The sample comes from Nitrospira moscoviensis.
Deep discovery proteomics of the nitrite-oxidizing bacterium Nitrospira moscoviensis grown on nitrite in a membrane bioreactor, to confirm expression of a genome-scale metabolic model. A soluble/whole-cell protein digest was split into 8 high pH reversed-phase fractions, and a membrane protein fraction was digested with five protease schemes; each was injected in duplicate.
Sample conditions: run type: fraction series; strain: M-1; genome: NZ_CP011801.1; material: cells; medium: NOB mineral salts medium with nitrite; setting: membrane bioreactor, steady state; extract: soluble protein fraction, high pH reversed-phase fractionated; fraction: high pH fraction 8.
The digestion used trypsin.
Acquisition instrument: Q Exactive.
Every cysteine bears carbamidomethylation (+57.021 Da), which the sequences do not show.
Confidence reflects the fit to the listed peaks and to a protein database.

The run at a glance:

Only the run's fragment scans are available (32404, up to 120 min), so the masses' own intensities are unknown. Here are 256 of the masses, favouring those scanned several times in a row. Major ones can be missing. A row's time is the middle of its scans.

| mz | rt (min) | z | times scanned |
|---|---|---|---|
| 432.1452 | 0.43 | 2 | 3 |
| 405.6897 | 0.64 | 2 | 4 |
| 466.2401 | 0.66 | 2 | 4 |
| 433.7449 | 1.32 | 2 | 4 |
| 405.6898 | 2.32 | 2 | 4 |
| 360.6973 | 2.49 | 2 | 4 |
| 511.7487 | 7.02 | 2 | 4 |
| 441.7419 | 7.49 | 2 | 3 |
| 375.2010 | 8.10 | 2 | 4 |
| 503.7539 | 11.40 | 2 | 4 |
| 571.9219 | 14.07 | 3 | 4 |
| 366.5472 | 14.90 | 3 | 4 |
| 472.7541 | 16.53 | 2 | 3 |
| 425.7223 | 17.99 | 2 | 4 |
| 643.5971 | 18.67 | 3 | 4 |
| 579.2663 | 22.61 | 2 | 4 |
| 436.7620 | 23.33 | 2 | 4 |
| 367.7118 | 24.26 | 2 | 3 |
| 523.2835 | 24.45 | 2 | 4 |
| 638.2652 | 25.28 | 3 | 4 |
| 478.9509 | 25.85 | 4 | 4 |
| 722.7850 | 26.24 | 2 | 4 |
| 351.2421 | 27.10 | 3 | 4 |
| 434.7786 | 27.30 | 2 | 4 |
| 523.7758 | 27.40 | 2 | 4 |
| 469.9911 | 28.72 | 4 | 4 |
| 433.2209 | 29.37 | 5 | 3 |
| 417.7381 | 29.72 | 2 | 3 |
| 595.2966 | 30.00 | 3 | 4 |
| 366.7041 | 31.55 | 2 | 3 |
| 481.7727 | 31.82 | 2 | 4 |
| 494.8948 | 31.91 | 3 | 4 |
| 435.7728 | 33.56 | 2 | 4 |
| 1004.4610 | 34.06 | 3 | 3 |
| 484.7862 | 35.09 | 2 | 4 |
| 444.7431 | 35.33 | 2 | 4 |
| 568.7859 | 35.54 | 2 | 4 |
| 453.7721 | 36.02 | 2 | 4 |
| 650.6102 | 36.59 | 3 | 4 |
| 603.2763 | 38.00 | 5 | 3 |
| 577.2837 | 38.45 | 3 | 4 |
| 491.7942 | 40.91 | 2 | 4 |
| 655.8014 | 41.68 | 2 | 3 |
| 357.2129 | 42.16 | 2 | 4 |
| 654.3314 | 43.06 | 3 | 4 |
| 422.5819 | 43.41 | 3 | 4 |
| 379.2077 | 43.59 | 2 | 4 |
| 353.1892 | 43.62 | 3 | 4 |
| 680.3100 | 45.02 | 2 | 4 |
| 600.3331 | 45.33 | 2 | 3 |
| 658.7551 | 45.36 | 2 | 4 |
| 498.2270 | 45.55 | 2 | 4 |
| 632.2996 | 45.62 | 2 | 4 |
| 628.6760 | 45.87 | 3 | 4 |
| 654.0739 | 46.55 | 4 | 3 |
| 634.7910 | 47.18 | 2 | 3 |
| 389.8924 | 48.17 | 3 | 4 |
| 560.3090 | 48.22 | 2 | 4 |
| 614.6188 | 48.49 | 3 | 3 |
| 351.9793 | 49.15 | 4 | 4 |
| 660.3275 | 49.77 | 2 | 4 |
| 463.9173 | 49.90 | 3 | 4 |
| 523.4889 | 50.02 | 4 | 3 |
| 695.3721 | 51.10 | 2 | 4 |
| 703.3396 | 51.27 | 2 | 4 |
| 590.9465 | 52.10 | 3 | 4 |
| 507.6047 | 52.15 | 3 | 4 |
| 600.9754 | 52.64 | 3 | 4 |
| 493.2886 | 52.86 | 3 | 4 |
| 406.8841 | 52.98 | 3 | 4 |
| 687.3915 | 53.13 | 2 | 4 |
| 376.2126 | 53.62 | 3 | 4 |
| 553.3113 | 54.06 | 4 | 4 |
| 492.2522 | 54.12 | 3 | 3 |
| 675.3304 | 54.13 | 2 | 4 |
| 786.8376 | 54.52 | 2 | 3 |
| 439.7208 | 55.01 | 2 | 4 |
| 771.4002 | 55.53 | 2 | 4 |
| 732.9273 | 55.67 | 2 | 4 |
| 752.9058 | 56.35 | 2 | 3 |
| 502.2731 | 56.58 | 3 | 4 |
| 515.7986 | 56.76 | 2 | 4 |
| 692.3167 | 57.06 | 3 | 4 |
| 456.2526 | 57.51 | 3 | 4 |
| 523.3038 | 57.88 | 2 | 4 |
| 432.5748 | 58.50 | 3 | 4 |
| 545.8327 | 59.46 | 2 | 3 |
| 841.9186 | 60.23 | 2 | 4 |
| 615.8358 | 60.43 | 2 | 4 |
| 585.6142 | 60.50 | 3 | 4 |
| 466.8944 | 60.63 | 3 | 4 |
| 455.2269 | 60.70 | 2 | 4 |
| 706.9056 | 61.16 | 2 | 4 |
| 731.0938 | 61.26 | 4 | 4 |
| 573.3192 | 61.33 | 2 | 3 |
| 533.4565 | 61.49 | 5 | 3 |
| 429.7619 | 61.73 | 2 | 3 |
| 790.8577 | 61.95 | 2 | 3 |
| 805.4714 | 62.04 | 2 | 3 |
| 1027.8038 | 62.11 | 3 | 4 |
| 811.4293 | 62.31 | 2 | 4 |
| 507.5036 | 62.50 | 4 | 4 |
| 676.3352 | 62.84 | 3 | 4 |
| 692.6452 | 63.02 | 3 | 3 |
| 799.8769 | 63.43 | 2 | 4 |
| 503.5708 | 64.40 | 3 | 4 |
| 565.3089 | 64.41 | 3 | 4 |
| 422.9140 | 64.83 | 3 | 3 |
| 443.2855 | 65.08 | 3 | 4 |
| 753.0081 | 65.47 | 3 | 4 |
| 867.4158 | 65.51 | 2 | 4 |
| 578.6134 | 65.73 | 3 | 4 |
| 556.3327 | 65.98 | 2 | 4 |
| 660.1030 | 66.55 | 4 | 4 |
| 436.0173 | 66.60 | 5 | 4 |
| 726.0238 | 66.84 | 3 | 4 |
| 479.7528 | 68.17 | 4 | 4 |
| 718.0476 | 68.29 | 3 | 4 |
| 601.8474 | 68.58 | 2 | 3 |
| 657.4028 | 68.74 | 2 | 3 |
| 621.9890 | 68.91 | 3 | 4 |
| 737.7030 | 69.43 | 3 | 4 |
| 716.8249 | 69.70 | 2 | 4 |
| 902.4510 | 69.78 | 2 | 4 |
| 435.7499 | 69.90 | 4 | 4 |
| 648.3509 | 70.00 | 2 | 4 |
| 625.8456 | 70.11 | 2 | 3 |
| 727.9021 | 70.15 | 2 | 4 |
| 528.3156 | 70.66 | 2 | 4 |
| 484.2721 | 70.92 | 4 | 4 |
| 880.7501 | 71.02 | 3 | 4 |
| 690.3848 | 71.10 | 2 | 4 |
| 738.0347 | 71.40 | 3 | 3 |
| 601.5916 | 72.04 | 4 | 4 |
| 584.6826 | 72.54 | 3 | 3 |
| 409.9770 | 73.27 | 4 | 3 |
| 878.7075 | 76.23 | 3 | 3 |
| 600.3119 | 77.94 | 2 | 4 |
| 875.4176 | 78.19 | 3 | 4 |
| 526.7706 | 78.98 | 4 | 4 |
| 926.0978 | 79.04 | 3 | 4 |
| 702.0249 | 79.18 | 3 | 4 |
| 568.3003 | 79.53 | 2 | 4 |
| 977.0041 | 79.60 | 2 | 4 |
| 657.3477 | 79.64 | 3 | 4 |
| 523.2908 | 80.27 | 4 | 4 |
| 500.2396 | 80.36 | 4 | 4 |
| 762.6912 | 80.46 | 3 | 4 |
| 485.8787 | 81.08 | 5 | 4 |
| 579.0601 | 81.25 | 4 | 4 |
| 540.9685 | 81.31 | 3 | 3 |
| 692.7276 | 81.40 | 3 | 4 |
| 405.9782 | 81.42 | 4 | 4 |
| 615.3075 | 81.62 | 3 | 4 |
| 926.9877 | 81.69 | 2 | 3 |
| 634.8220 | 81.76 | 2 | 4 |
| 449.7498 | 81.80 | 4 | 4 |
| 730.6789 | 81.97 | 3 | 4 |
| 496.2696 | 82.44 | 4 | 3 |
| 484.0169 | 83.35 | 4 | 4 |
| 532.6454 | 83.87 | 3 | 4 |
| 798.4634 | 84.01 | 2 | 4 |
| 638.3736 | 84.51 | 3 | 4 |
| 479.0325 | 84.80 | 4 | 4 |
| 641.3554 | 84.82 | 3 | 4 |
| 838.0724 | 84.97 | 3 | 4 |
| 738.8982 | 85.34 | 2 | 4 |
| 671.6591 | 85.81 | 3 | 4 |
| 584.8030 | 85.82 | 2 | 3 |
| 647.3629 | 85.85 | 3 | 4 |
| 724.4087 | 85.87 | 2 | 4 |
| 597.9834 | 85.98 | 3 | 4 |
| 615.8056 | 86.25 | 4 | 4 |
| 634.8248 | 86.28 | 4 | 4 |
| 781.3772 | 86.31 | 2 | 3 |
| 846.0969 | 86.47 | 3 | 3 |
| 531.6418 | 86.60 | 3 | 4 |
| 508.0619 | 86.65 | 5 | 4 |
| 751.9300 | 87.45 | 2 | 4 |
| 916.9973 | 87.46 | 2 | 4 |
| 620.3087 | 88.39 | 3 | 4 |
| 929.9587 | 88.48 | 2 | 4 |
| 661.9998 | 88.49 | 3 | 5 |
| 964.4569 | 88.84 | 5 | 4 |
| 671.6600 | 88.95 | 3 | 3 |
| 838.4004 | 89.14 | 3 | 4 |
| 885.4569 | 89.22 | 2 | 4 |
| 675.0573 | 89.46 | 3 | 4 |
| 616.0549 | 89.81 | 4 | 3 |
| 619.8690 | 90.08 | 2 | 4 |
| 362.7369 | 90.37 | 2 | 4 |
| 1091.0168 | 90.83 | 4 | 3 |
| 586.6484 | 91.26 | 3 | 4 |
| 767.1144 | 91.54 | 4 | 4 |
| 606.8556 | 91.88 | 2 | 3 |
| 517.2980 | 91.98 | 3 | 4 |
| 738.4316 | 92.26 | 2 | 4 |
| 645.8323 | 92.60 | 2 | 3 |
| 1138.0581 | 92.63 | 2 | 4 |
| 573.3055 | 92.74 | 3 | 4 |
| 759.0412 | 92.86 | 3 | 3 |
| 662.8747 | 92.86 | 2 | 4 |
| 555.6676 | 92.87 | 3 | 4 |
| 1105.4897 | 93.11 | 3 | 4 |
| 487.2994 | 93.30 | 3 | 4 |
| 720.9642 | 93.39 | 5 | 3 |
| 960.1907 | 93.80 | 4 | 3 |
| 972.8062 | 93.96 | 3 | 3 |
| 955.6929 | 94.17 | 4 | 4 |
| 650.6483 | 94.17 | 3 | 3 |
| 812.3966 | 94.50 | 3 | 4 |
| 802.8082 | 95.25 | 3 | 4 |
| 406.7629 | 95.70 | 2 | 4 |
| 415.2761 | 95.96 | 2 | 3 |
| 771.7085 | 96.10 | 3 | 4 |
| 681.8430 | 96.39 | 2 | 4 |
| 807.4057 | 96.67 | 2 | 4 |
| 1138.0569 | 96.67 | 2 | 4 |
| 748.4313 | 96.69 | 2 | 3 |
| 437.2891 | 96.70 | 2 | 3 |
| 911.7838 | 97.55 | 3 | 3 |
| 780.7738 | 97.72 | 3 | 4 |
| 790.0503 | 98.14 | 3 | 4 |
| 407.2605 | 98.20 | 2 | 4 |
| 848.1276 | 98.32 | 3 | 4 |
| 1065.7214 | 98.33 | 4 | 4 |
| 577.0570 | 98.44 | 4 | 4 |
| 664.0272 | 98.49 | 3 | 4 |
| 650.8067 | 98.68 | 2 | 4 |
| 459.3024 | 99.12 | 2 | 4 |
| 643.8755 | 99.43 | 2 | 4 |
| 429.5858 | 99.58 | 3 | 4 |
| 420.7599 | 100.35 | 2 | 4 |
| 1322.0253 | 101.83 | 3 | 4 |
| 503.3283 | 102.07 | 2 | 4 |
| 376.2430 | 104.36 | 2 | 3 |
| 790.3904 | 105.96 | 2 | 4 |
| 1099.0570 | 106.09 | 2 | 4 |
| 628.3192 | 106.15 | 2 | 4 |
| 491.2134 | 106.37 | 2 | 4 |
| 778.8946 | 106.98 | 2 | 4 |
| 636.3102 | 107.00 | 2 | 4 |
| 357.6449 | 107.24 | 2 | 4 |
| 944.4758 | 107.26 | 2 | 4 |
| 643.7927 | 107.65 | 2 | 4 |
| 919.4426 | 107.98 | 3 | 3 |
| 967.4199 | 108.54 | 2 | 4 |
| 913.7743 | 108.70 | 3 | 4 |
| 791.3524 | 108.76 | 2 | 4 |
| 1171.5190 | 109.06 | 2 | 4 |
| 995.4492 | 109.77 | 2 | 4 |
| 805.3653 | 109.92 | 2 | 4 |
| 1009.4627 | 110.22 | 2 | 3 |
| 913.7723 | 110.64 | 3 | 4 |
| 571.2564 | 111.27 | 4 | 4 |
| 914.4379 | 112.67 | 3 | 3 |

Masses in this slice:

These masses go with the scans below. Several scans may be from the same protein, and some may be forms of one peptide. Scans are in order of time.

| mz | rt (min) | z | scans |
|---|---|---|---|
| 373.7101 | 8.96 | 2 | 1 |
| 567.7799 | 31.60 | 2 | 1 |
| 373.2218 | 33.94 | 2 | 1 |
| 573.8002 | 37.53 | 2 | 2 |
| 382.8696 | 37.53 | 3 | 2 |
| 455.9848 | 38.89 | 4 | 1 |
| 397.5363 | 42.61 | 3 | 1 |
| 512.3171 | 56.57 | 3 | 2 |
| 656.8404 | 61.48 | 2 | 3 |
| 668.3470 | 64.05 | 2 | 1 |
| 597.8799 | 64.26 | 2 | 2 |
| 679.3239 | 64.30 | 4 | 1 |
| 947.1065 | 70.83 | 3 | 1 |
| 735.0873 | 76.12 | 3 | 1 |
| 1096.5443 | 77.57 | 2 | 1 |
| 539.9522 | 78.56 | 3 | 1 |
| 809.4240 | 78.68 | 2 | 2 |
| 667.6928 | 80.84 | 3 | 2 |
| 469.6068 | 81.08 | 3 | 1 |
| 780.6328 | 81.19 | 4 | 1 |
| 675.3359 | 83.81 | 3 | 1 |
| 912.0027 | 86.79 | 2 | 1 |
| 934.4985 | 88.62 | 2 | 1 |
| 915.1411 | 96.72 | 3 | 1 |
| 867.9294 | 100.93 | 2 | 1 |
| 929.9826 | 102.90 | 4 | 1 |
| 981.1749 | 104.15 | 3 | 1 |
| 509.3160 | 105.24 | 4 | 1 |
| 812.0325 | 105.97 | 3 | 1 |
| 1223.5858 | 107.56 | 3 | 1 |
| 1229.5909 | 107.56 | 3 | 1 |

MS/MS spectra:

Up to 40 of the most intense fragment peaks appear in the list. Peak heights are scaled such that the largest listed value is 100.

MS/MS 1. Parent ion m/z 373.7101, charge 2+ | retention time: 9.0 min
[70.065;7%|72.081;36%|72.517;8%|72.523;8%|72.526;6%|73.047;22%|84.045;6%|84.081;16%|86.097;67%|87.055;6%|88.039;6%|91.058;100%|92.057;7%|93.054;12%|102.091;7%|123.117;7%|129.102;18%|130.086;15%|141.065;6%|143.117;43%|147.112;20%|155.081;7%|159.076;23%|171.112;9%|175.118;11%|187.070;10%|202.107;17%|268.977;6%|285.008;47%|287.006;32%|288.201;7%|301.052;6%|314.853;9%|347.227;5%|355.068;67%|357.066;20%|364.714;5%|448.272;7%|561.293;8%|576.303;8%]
ID: GLNSVTR - medium, 70%
Labelled peaks: 175.12 y1 | 576.30 y5 | 171.11 b2 | 143.12 a2 | 72.08 immonium V | 86.10 immonium L/I | 87.06 immonium N

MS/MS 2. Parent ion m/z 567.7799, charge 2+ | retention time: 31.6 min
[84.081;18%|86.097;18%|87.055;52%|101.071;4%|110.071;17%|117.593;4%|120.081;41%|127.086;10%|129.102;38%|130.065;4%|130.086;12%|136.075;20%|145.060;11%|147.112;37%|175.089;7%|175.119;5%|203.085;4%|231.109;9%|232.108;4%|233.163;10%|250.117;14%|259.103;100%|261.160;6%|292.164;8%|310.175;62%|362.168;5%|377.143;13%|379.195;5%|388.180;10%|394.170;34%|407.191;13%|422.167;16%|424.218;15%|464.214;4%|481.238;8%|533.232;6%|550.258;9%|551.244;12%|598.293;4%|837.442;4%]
ID: FLEFHANEK - fairly high, 90%
Labelled peaks: 147.11 y1 | 598.29 y5 | 261.16 b2 | 129.10 y1-H2O | 130.09 y1-NH3 | 233.16 a2 | 84.08 immonium K-NH3 | 86.10 immonium L/I | 87.06 immonium N | 110.07 immonium H | 120.08 immonium F

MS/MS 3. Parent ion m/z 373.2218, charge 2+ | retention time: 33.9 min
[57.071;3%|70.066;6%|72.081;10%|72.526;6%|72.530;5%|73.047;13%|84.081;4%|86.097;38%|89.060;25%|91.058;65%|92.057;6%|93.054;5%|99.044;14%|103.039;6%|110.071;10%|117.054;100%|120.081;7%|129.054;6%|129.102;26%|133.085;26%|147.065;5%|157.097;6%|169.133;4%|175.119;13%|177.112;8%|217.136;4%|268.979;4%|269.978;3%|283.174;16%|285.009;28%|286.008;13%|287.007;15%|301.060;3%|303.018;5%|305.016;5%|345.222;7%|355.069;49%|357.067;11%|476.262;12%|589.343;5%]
ID: GVIMGIR - high, 99%
Labelled peaks: 175.12 y1 | 345.22 y3 | 476.26 y4 | 589.34 y5 | 157.10 b2 | 129.10 a2 | 72.08 immonium V | 86.10 immonium L/I

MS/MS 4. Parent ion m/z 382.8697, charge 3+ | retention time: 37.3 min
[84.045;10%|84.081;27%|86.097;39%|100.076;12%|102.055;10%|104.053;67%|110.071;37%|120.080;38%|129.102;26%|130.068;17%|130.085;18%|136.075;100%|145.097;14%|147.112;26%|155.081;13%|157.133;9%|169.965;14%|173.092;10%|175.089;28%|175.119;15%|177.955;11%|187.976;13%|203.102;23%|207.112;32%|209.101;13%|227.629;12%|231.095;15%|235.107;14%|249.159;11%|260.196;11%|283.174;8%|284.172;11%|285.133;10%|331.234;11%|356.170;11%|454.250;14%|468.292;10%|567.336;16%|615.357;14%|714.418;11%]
ID: MATEVFHALK - high, 99%
Labelled peaks: 147.11 y1 | 260.20 y2 | 331.23 y3 | 468.29 y4 | 615.36 y5 | 714.42 y6 | 129.10 y1-H2O | 130.09 y1-NH3 | 175.09 a2 | 356.17 internal-FHA | 84.05 immonium E-H2O | 84.08 immonium K-NH3 | 86.10 immonium L/I | 102.06 immonium E | 104.05 immonium M | 110.07 immonium H | 120.08 immonium F

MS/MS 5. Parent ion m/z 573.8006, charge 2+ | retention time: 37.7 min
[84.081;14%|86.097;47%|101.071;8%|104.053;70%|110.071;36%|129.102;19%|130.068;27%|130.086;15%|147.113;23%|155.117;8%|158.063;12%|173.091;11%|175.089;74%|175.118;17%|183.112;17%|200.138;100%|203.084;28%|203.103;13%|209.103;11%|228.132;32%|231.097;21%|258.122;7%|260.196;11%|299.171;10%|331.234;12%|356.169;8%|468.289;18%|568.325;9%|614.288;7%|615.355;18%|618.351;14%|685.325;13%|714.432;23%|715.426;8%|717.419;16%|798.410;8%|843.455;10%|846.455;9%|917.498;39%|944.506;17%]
Same neutral mass as scan 4, in a different charge state and at about the same time. Recurring here: scan 4's y1, y2, y3, y4, y5 and y6.
ID: MATEVFHALK - high, 99%
Labelled peaks: 147.11 y1 | 260.20 y2 | 331.23 y3 | 468.29 y4 | 615.36 y5 | 714.43 y6 | 944.51 y8 | 203.08 b2 | 129.10 y1-H2O | 130.09 y1-NH3 | 175.09 a2 | 173.09 internal-AT | 203.10 internal-TE-CO | 209.10 internal-HA | 231.10 internal-TE | 356.17 internal-FHA | 84.08 immonium K-NH3 | 86.10 immonium L/I | 104.05 immonium M | 110.07 immonium H
Probable co-eluting peptide: NIAEVTTAVAR [z=2] - 175.12 y1 | 228.13 b2 | 299.17 b3 | 618.35 y6 | 717.42 y7 | 917.50 y9

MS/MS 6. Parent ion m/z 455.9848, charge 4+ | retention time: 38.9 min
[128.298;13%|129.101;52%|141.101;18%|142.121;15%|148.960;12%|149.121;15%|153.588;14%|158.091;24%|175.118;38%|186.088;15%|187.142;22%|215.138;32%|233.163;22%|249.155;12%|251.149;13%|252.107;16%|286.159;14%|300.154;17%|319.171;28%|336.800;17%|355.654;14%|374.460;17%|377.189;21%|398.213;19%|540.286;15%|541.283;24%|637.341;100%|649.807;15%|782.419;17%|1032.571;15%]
ID: LTFGHACVNALPAAHGGK - low, 60%
Labelled peaks: 398.21 y4 | 540.29 y6 | 637.34 y7 | 319.17 y7^2 | 215.14 b2 | 129.10 y1-H2O | 187.14 a2 | 252.11 internal-HGG | 377.19 internal-PAAH

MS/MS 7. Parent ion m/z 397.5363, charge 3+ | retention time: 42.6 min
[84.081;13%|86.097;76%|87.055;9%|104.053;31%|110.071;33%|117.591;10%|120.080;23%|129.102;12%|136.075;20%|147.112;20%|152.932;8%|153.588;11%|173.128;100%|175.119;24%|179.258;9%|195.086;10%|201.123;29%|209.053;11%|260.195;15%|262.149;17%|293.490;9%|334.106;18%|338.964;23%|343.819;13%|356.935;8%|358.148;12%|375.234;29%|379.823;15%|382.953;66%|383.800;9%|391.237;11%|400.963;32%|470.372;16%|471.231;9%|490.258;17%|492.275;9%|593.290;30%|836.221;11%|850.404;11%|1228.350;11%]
ID: YGHLVMDLSR - high, 99%
Labelled peaks: 175.12 y1 | 262.15 y2 | 375.23 y3 | 490.26 y4 | 358.15 b3 | 471.23 b4 | 86.10 immonium L/I | 104.05 immonium M | 110.07 immonium H | 136.08 immonium Y

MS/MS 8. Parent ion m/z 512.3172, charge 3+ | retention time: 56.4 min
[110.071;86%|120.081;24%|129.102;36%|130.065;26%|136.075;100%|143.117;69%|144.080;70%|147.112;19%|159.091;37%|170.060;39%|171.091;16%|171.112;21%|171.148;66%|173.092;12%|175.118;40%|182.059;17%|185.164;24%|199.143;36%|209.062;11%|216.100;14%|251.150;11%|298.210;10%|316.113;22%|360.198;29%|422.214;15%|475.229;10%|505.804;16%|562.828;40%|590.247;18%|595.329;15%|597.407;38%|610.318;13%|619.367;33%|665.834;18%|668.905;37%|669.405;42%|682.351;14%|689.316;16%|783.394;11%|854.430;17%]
ID: VVVINTALLPRPSR - fairly high, 90%
Labelled peaks: 175.12 y1 | 505.80 y9^2 | 562.83 y10^2 | 619.37 y11^2 | 668.91 y12^2 | 199.14 b2 | 298.21 b3 | 595.33 y5-NH3 | 171.15 a2 | 669.41 y12^2 13C

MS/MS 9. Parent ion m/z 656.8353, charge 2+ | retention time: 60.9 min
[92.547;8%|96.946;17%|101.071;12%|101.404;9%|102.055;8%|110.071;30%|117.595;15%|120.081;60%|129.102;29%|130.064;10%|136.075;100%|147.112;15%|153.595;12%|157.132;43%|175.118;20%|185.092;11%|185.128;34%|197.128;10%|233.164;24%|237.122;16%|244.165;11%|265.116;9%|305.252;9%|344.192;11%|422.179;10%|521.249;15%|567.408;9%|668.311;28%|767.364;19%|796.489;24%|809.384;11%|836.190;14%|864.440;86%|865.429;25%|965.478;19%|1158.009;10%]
ID: ALYTPVFVCSR - high, 99%
Labelled peaks: 175.12 y1 | 422.18 y3 | 521.25 y4 | 668.31 y5 | 864.44 y7 | 965.48 y8 | 185.13 b2 | 157.13 a2 | 197.13 internal-PV | 237.12 internal-YT-CO | 265.12 internal-YT | 120.08 immonium F | 136.08 immonium Y

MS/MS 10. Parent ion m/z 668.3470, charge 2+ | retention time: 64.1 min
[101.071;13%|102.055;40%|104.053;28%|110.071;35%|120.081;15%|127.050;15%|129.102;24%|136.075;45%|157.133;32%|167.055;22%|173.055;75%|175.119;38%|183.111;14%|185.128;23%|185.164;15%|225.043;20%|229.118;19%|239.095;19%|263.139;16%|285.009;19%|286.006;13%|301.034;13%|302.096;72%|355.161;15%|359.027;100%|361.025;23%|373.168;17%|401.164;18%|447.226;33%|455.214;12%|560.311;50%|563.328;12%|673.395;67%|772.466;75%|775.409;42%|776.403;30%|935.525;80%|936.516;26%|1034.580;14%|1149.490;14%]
ID: GDEVYVILANSR - high, 99%
Labelled peaks: 175.12 y1 | 447.23 y4 | 560.31 y5 | 673.40 y6 | 772.47 y7 | 935.53 y8 | 173.06 b2 | 302.10 b3 | 401.16 b4 | 373.17 a4 | 157.13 internal-LA-CO | 185.13 internal-LA | 229.12 internal-EV | 263.14 internal-VY | 102.06 immonium E | 136.08 immonium Y

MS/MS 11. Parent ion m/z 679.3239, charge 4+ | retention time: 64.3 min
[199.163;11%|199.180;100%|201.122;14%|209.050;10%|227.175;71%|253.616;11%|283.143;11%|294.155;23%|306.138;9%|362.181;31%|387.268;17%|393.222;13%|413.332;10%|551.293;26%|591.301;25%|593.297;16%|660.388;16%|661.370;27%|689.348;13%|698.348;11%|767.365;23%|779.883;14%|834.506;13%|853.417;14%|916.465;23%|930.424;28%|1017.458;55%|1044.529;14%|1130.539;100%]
ID: VGHVAESQAEFYVDHQGEVEDVIR picked at isotope +1 - fairly high, 90%
Labelled peaks: 387.27 y3 | 916.47 y8 | 1044.53 y9 | 591.30 y10^2 | 698.35 y12^2 | 779.88 y13^2 | 853.42 y14^2 | 294.16 b3 | 393.22 b4 | 593.30 b6 | 689.35 y12-H2O^2

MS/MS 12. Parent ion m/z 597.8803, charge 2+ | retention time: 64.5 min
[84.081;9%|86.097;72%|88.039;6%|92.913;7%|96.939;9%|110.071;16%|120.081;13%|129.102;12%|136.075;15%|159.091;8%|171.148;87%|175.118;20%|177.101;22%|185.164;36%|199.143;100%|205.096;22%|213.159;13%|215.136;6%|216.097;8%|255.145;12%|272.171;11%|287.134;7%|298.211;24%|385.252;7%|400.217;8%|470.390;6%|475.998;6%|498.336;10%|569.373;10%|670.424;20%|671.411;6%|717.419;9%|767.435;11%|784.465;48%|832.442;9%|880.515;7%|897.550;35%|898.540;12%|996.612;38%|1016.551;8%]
Relative to scan 8, the neutral mass is about 340.18 Da lighter. The peaks in common include scan 8's b2, b3 and y1.
ID: VVVINTALLPR - high, 99%
Labelled peaks: 175.12 y1 | 272.17 y2 | 385.25 y3 | 498.34 y4 | 569.37 y5 | 670.42 y6 | 784.47 y7 | 897.55 y8 | 996.61 y9 | 199.14 b2 | 298.21 b3 | 255.15 y2-NH3 | 767.44 y7-NH3 | 880.52 y8-NH3 | 171.15 a2 | 185.16 internal-VI-CO | 213.16 internal-VI | 216.10 internal-NT | 287.13 internal-NTA | 400.22 internal-INTA | 86.10 immonium L/I

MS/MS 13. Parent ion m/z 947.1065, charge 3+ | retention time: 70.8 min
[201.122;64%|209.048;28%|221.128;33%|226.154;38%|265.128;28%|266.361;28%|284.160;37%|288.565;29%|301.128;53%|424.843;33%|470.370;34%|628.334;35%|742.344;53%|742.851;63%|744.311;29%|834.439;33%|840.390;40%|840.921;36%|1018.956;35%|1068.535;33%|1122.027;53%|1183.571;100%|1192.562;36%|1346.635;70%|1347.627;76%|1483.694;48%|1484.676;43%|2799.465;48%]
ID: no confident match

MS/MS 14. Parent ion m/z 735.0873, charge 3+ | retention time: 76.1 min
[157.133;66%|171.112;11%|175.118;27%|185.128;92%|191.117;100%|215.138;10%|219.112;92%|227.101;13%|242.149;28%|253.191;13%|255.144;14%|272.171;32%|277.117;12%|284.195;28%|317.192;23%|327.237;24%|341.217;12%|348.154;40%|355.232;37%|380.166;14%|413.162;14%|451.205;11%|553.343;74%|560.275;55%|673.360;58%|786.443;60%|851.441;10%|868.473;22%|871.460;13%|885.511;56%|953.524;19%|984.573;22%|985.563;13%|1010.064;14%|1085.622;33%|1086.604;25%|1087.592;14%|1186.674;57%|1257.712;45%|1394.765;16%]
ID: IALGLVAGNHATTVVLLNEAAR - high, 99%
Labelled peaks: 175.12 y1 | 317.19 y3 | 560.28 y5 | 673.36 y6 | 786.44 y7 | 885.51 y8 | 984.57 y9 | 1085.62 y10 | 1186.67 y11 | 1257.71 y12 | 1394.77 y13 | 868.47 y17^2 | 953.52 y19^2 | 1010.06 y20^2 | 185.13 b2 | 355.23 b4 | 157.13 a2 | 327.24 a4 | 171.11 internal-LG | 242.15 internal-ALG | 284.20 internal-LGL | 341.22 internal-LLN | 380.17 internal-AGNH

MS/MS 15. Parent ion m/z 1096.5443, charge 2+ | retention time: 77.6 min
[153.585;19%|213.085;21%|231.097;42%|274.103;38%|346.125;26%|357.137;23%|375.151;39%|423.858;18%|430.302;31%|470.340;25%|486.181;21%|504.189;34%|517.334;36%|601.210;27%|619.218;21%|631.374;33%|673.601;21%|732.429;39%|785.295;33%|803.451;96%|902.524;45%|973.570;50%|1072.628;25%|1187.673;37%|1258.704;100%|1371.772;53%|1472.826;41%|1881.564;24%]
ID: SGETEDTTIADVAVATNSGLIK - high, 99%
Labelled peaks: 430.30 y4 | 517.33 y5 | 631.37 y6 | 732.43 y7 | 803.45 y8 | 902.52 y9 | 973.57 y10 | 1072.63 y11 | 1187.67 y12 | 1258.70 y13 | 1371.77 y14 | 1472.83 y15 | 274.10 b3 | 375.15 b4 | 504.19 b5 | 619.22 b6 | 357.14 b4-H2O | 486.18 b5-H2O | 601.21 b6-H2O | 213.09 internal-ET-H2O | 231.10 internal-ET | 346.13 internal-TED

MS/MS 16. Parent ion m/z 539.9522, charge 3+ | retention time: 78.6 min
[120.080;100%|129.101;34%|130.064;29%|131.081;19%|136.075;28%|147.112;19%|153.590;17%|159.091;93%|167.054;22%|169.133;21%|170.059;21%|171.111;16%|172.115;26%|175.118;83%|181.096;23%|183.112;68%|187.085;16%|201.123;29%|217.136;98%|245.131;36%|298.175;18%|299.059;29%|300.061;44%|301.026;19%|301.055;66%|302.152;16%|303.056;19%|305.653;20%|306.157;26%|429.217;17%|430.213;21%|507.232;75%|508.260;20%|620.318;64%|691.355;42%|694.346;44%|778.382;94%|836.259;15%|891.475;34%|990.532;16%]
ID: MIGQPTVLSAINSMR - high, 99%
Labelled peaks: 175.12 y1 | 306.16 y2 | 507.23 y4 | 620.32 y5 | 691.36 y6 | 778.38 y7 | 891.48 y8 | 990.53 y9 | 245.13 b2 | 302.15 b3 | 430.21 b4 | 217.14 a2 | 171.11 internal-IG | 183.11 internal-TV-H2O | 201.12 internal-TV | 298.18 internal-PTV

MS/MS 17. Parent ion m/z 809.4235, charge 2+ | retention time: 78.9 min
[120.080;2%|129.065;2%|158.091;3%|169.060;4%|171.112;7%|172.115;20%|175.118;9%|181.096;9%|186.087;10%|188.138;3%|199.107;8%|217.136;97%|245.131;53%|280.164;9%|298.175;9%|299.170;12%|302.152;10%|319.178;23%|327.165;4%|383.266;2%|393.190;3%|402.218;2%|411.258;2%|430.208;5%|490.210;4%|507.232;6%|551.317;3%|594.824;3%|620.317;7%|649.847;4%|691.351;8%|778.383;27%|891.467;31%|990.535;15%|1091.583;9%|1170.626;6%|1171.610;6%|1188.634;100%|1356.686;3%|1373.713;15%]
Same neutral mass as scan 16, in a different charge state and at about the same time. Shared peaks include that scan's b4, y1, y4, y5, y6, y7, y8 and y9.
ID: MIGQPTVLSAINSMR - high, 99%
Labelled peaks: 175.12 y1 | 393.19 y3 | 507.23 y4 | 620.32 y5 | 691.35 y6 | 778.38 y7 | 891.47 y8 | 990.54 y9 | 1091.58 y10 | 1188.63 y11 | 594.82 y11^2 | 1373.71 y13 | 245.13 b2 | 302.15 b3 | 430.21 b4 | 158.09 y1-NH3 | 490.21 y4-NH3 | 1170.63 y11-H2O | 1171.61 y11-NH3 | 649.85 y12-H2O^2 | 1356.69 y13-NH3 | 217.14 a2 | 402.22 a4 | 171.11 internal-IG | 181.10 internal-PT-H2O | 186.09 internal-GQ | 199.11 internal-PT | 280.16 internal-PTV-H2O | 298.18 internal-PTV | 299.17 internal-IGQ | 327.17 internal-QPT | 411.26 internal-PTVL

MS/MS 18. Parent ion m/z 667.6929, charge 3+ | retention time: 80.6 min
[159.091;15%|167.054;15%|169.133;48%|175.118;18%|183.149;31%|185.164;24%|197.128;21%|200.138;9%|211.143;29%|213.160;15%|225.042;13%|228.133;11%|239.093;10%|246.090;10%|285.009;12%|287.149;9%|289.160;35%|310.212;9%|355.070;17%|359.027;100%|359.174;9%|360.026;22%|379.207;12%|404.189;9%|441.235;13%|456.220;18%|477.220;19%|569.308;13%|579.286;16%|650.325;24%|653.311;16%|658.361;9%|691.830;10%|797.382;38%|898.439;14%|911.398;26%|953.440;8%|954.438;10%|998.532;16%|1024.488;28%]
ID: VLPVPLMNIINGGAHADNR - fairly high, 90%
Labelled peaks: 175.12 y1 | 289.16 y2 | 404.19 y3 | 911.40 y9 | 1024.49 y10 | 691.83 y13^2 | 213.16 b2 | 310.21 b3 | 185.16 a2 | 359.17 internal-LMN | 569.31 internal-PLMNI
Probable co-eluting peptide: FRHPDWNFTFAAEFGR [z=3] - 379.21 y3 | 441.24 b3 | 579.29 y5 | 650.33 y6 | 653.31 b5 | 898.44 y8 | 953.44 b7

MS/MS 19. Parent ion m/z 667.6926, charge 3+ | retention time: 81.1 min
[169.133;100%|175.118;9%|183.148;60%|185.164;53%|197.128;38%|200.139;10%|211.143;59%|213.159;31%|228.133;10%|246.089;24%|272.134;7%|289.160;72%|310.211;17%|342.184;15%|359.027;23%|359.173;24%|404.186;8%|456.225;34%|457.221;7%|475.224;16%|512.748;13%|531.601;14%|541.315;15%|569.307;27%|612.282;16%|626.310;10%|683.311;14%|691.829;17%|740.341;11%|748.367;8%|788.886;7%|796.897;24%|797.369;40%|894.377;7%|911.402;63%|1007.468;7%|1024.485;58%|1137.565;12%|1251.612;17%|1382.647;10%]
The same precursor as scan 18 and at about the same time. The peaks in common include that scan's b2, b3, y1, y2, y3, y9, y10 and y13^2.
ID: VLPVPLMNIINGGAHADNR - high, 99%
Labelled peaks: 175.12 y1 | 289.16 y2 | 404.19 y3 | 475.22 y4 | 612.28 y5 | 740.34 y7 | 911.40 y9 | 1024.49 y10 | 512.75 y10^2 | 1137.57 y11 | 1251.61 y12 | 626.31 y12^2 | 1382.65 y13 | 691.83 y13^2 | 748.37 y14^2 | 796.90 y15^2 | 213.16 b2 | 310.21 b3 | 272.13 y2-NH3 | 894.38 y9-NH3 | 1007.47 y10-NH3 | 185.16 a2 | 169.13 internal-PV-CO | 183.15 internal-LP-CO | 197.13 internal-PV | 200.14 internal-NI-CO | 211.14 internal-LP | 228.13 internal-NI | 246.09 internal-MN | 342.18 internal-PLM | 359.17 internal-LMN | 456.23 internal-PLMN | 569.31 internal-PLMNI

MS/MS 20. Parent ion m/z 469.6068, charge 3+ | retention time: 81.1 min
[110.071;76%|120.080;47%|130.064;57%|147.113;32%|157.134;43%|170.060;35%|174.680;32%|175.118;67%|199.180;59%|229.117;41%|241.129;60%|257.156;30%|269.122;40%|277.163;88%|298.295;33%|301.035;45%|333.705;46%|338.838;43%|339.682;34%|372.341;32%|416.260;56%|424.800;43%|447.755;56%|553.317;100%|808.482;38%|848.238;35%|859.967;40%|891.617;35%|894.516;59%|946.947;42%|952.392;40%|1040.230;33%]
ID: GGTALLDLLHQIR - fairly high, 90%
Labelled peaks: 175.12 y1 | 416.26 y3 | 553.32 y4 | 277.16 y4^2 | 333.71 y5^2 | 894.52 y7 | 447.76 y7^2 | 269.12 b4-H2O | 110.07 immonium H

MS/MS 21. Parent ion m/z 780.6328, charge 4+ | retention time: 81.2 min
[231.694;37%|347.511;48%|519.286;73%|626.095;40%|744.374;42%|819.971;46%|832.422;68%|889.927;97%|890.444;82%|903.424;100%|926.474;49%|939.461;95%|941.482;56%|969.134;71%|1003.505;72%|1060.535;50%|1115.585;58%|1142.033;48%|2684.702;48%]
ID: ITPVSDEEEIKVDTAMICSLRPDSTGVR picked at isotope +1 - low, 60%
Labelled peaks: 519.29 y5 | 832.42 y15^2 | 889.93 y16^2 | 939.46 y17^2 | 1003.51 y18^2 | 903.42 y24^3

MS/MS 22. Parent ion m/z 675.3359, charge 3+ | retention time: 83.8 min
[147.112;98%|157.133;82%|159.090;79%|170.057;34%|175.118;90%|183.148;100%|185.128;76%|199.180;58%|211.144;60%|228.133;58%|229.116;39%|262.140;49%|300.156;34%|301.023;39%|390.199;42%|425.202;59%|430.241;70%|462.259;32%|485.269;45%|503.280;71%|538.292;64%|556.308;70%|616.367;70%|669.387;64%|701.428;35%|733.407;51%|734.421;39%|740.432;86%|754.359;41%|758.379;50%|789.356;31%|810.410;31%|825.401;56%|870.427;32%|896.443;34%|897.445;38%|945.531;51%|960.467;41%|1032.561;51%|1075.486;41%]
ID: AGKDIALALDCAASELYDK - high, 99%
Labelled peaks: 147.11 y1 | 262.14 y2 | 425.20 y3 | 538.29 y4 | 754.36 y6 | 825.40 y7 | 896.44 y8 | 485.27 b5 | 556.31 b6 | 669.39 b7 | 740.43 b8 | 300.16 internal-DIA | 897.45 y8 13C

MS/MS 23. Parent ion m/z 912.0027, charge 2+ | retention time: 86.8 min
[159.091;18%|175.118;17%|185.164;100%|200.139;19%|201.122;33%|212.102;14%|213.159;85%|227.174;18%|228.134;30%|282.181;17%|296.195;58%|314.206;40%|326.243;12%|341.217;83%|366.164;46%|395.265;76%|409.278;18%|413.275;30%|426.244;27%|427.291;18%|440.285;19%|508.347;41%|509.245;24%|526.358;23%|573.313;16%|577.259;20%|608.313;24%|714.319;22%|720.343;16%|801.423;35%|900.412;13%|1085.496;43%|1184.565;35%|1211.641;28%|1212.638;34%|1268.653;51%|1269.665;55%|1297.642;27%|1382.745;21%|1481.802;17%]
ID: LVLSLLVGQSVHPNPYS - high, 99%
Labelled peaks: 366.16 y3 | 577.26 y5 | 714.32 y6 | 900.41 y8 | 1085.50 y10 | 1184.57 y11 | 1297.64 y12 | 213.16 b2 | 326.24 b3 | 413.28 b4 | 526.36 b5 | 395.27 b4-H2O | 508.35 b5-H2O | 185.16 a2 | 201.12 internal-LS | 212.10 internal-PN | 227.17 internal-LL | 296.20 internal-LSL-H2O | 314.21 internal-LSL | 427.29 internal-LSLL
Probable co-eluting peptide: VIQVIGPVVDVEFPPGR [z=2] - 175.12 y1 | 341.22 b3 | 426.24 y4 | 440.29 b4 | 573.31 y5 | 801.42 y7 | 1211.64 y11 | 1268.65 y12

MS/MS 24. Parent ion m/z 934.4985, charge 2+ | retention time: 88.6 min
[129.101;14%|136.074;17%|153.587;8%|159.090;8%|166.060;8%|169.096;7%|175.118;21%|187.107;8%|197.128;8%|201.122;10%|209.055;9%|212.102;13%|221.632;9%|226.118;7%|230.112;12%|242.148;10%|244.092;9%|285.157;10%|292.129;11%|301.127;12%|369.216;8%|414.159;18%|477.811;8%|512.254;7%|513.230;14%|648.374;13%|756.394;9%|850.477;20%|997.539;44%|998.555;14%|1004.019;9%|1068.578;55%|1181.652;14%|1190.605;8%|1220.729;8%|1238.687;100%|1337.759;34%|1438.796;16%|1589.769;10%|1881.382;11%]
ID: VSDQTVGLAFTTGGIFVR - high, 99%
Labelled peaks: 175.12 y1 | 648.37 y6 | 850.48 y8 | 997.54 y9 | 1068.58 y10 | 1181.65 y11 | 1238.69 y12 | 1337.76 y13 | 1438.80 y14 | 187.11 b2 | 169.10 b2-H2O | 513.23 b5-H2O | 201.12 internal-TV | 212.10 internal-QT-H2O | 230.11 internal-QT | 242.15 internal-GLA | 244.09 internal-DQ

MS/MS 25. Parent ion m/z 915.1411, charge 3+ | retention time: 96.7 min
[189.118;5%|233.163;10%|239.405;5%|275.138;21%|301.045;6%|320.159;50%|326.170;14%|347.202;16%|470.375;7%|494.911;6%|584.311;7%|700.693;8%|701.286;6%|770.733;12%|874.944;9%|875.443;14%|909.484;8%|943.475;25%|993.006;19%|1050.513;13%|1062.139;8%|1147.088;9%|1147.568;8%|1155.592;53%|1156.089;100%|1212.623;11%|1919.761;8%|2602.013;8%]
ID: unidentified

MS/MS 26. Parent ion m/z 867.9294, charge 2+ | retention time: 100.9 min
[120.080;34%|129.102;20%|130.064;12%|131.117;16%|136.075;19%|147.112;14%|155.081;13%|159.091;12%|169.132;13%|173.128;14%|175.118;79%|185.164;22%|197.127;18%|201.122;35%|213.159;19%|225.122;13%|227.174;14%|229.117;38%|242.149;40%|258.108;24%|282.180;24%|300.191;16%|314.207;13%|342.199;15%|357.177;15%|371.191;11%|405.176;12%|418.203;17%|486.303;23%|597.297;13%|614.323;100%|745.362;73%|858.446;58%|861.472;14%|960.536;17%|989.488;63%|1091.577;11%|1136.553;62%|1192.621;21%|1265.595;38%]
ID: LDLQEFMIMPVGADR - high, 99%
Labelled peaks: 175.12 y1 | 418.20 y4 | 614.32 y6 | 745.36 y7 | 858.45 y8 | 989.49 y9 | 1136.55 y10 | 1265.60 y11 | 229.12 b2 | 342.20 b3 | 597.30 y6-NH3 | 201.12 a2 | 314.21 a3 | 169.13 internal-PV-CO | 197.13 internal-PV | 242.15 internal-LQ | 258.11 internal-QE | 357.18 internal-DLQ | 371.19 internal-LQE | 405.18 internal-QEF | 120.08 immonium F

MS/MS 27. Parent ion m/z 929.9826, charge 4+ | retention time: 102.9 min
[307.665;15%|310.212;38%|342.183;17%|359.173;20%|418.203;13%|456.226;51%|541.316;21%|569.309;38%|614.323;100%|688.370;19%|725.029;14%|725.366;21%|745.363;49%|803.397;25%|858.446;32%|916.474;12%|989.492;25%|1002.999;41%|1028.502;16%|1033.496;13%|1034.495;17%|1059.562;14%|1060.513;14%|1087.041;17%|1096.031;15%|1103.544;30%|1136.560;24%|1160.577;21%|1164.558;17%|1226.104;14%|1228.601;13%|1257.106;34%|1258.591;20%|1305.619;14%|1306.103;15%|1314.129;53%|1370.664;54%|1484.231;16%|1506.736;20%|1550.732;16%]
Relative to scan 19, the neutral mass is about 1715.85 Da heavier. The peaks in common include that scan's b3. Moved by the same mass, divided by the ion's charge: that scan's y10^2 to 1370.66 (y25^2 here), y12^2 to 1484.23 (y27^2 here).
ID: VLPVPLMNIINGGAHADNRLDLQEFMIMPVGADR - high, 99%
Labelled peaks: 418.20 y4 | 614.32 y6 | 307.67 y6^2 | 745.36 y7 | 858.45 y8 | 989.49 y9 | 1136.56 y10 | 1506.74 y13 | 1003.00 y17^2 | 1060.51 y18^2 | 1096.03 y19^2 | 1164.56 y20^2 | 1257.11 y23^2 | 1314.13 y24^2 | 1370.66 y25^2 | 1484.23 y27^2 | 1033.50 y28^3 | 1103.54 y30^3 | 310.21 b3 | 1305.62 y24-NH3^2 | 342.18 internal-PLM | 359.17 internal-LMN | 456.23 internal-PLMN | 569.31 internal-PLMNI

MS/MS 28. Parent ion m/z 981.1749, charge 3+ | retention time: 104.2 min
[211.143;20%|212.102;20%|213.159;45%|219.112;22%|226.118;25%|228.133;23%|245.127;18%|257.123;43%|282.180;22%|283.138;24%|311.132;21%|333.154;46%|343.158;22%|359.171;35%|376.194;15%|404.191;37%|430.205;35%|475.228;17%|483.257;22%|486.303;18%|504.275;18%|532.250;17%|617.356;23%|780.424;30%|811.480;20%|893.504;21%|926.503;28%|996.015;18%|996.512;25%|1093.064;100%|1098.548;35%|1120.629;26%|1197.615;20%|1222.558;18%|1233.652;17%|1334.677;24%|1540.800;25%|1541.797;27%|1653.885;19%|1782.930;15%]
ID: FANAAPLAPPHAELSFADNLLYLLTDR picked at isotope +1 - high, 99%
Labelled peaks: 504.28 y4 | 617.36 y5 | 780.42 y6 | 893.50 y7 | 1120.63 y9 | 1540.80 y13 | 1653.89 y14 | 1782.93 y15 | 996.02 y17^2 | 1093.06 y19^2 | 1233.65 y22^2 | 219.11 b2 | 333.15 b3 | 404.19 b4 | 475.23 b5 | 376.19 a4 | 211.14 internal-PL | 228.13 internal-NL | 257.12 internal-ANA | 282.18 internal-APL | 343.16 internal-DNL | 532.25 internal-PPHAE | 996.51 y17^2 13C | 1541.80 y13 13C

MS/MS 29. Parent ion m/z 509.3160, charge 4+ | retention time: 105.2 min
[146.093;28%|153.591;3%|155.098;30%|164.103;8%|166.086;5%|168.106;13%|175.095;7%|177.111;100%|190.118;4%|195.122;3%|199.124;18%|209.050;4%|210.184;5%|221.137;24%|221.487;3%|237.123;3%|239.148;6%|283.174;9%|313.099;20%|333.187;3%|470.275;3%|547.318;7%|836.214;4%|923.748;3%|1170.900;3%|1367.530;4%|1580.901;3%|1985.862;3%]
ID: unidentified

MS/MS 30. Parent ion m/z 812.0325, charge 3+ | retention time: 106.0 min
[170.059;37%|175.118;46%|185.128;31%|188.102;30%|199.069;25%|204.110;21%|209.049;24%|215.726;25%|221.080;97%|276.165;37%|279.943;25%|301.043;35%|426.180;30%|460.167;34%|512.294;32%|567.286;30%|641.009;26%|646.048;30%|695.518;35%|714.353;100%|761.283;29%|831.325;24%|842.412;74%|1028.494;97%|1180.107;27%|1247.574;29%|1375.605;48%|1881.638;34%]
ID: unknown
Several fragments fit a peptide of similar m/z: NTEDWANLIESMWQFQYTR [z=3] - 175.12 y1 | 276.17 y2 | 460.17 b4 | 567.29 y4 | 714.35 y5 | 831.33 b7 | 842.41 y6 | 1028.49 y7 | 1375.61 y10

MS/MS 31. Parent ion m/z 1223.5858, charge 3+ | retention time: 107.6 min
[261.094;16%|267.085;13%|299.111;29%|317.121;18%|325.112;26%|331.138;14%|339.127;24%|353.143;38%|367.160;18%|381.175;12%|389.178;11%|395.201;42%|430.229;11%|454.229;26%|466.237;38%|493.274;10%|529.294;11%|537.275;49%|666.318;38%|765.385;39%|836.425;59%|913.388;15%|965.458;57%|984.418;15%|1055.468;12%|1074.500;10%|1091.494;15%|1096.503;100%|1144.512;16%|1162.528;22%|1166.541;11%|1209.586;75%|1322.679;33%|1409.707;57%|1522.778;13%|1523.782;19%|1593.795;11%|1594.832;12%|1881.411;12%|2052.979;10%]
ID: GLSTAVGDEGGFAPDLQSNEEALSLIMEAVEAAGYR picked at isotope +1 - fairly high, 90%
Labelled peaks: 395.20 y3 | 466.24 y4 | 537.28 y5 | 666.32 y6 | 765.39 y7 | 836.43 y8 | 965.46 y9 | 1096.50 y10 | 1209.59 y11 | 1322.68 y12 | 1409.71 y13 | 1522.78 y14 | 2052.98 y19 | 1166.54 y34^3 | 430.23 b5 | 529.29 b6 | 1091.49 b12 | 1162.53 b13 | 1144.51 b13-H2O | 454.23 internal-PDLQ | 1523.78 y14 13C

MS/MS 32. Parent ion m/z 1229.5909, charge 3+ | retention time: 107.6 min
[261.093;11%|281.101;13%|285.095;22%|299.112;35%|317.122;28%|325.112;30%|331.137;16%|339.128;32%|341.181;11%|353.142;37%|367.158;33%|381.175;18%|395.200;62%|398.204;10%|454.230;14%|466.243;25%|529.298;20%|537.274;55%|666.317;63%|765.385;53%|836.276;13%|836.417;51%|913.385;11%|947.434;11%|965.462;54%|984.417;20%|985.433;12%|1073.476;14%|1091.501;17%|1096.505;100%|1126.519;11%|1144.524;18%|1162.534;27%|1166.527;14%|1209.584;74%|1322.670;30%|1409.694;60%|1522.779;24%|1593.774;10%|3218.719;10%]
ID: GLSTAVGDEGGFAP[Oxidation]DLQSNEEALSLIMEAVEAAGYR picked at isotope +3 - fairly high, 90%
Labelled peaks: 395.20 y3 | 466.24 y4 | 537.27 y5 | 666.32 y6 | 765.39 y7 | 836.42 y8 | 965.46 y9 | 1096.51 y10 | 1209.58 y11 | 1322.67 y12 | 1409.69 y13 | 1522.78 y14 | 529.30 b6 | 1091.50 b12 | 1162.53 b13 | 341.18 b4-H2O | 1073.48 b12-H2O | 1144.52 b13-H2O

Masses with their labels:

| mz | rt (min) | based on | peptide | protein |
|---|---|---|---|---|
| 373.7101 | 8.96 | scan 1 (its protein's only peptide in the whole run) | GLNSVTR (uncertain) | Putative Sugar transporter of the major facilitator superfamily (A0A0K2GFB6), if the peptide is right (rests on one peptide) |
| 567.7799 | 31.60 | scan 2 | FLEFHANEK | PilZ domain-containing protein (A0A0K2G7C0) |
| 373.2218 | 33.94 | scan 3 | GVIMGIR | Putative Trehalose-phosphatase (A0A0K2GD95) |
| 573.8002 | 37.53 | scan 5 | MATEVFHALK | eno |
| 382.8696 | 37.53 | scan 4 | MATEVFHALK | eno |
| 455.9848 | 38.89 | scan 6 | LTFGHACVNALPAAHGGK (uncertain) | Putative Trehalose-phosphatase (A0A0K2GD95), if the peptide is right |
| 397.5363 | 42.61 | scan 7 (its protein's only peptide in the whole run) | YGHLVMDLSR | phoP (rests on one peptide) |
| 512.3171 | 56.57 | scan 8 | VVVINTALLPRPSR | Lipoprotein (A0A0K2GC55) |
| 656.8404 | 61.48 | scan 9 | ALYTPVFVCSR | prpC |
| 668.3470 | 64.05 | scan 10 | GDEVYVILANSR | Lipoprotein (A0A0K2GC55) |
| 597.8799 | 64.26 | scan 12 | VVVINTALLPR | Lipoprotein (A0A0K2GC55) |
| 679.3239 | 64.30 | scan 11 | VGHVAESQAEFYVDHQGEVEDVIR picked at isotope +1 | Putative Trehalose-phosphatase (A0A0K2GD95) |
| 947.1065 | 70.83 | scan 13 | not assigned | - |
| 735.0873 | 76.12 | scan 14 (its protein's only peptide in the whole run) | IALGLVAGNHATTVVLLNEAAR | Uncharacterized protein (A0A0K2GJV2) (rests on one peptide) |
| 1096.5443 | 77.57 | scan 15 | SGETEDTTIADVAVATNSGLIK | eno |
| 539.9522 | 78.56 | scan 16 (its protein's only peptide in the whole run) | MIGQPTVLSAINSMR | Transmembrane protein (PGPGW) (A0A0K2GJ34) (rests on one peptide) |
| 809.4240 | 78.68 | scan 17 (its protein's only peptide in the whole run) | MIGQPTVLSAINSMR | Transmembrane protein (PGPGW) (A0A0K2GJ34) (rests on one peptide) |
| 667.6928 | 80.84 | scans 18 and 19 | VLPVPLMNIINGGAHADNR | eno |
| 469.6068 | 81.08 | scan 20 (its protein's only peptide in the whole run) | GGTALLDLLHQIR | histidine kinase (A0A0K2GHZ9) (rests on one peptide) |
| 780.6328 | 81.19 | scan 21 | ITPVSDEEEIKVDTAMICSLRPDSTGVR picked at isotope +1 (uncertain) | PilZ domain-containing protein (A0A0K2G7C0), if the peptide is right |
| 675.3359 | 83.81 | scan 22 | AGKDIALALDCAASELYDK | eno |
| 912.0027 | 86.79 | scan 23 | LVLSLLVGQSVHPNPYS | PilZ domain-containing protein (A0A0K2G7C0) |
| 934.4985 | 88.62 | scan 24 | VSDQTVGLAFTTGGIFVR | Lipoprotein (A0A0K2GC55) |
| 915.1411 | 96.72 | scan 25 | not assigned | - |
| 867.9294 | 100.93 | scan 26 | LDLQEFMIMPVGADR | eno |
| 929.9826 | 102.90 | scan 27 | VLPVPLMNIINGGAHADNRLDLQEFMIMPVGADR | eno |
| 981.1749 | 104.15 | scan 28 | FANAAPLAPPHAELSFADNLLYLLTDR picked at isotope +1 | prpC |
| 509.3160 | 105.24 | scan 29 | not assigned | - |
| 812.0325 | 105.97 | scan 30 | not assigned | - |
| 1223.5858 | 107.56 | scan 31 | GLSTAVGDEGGFAPDLQSNEEALSLIMEAVEAAGYR picked at isotope +1 | eno |
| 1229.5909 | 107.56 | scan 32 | GLSTAVGDEGGFAP[Oxidation]DLQSNEEALSLIMEAVEAAGYR picked at isotope +3 | eno |

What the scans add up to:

- Scans 2 and 23: 2 peptides of PilZ domain-containing protein (NITMOv2_0417, A0A0K2G7C0). These scans cover residues 140-148 and 154-170 of its 170 residues. Scan 21 may belong here too.
- Scans 3 and 11: 2 peptides of Putative Trehalose-phosphatase (NITMOv2_2495, A0A0K2GD95). These scans cover residues 217-247 of its 272 residues. Scan 6 may belong here too.
- Scans 4, 5, 15, 18, 19, 22, 26, 27, 31 and 32: 7 peptides of Enolase (eno, A0A0K2GFS9). These scans cover residues 141-174, 181-190, 197-251 and 368-389 of its 428 residues.
- Scans 8, 10, 12 and 24: 4 peptides of Lipoprotein (NITMOv2_2118, A0A0K2GC55). These scans cover residues 125-154 and 213-226 of its 228 residues.
- Scans 9 and 28: 2 peptides of Citrate synthase (prpC, A0A0K2G6L4). These scans cover residues 154-180 and 343-353 of its 392 residues.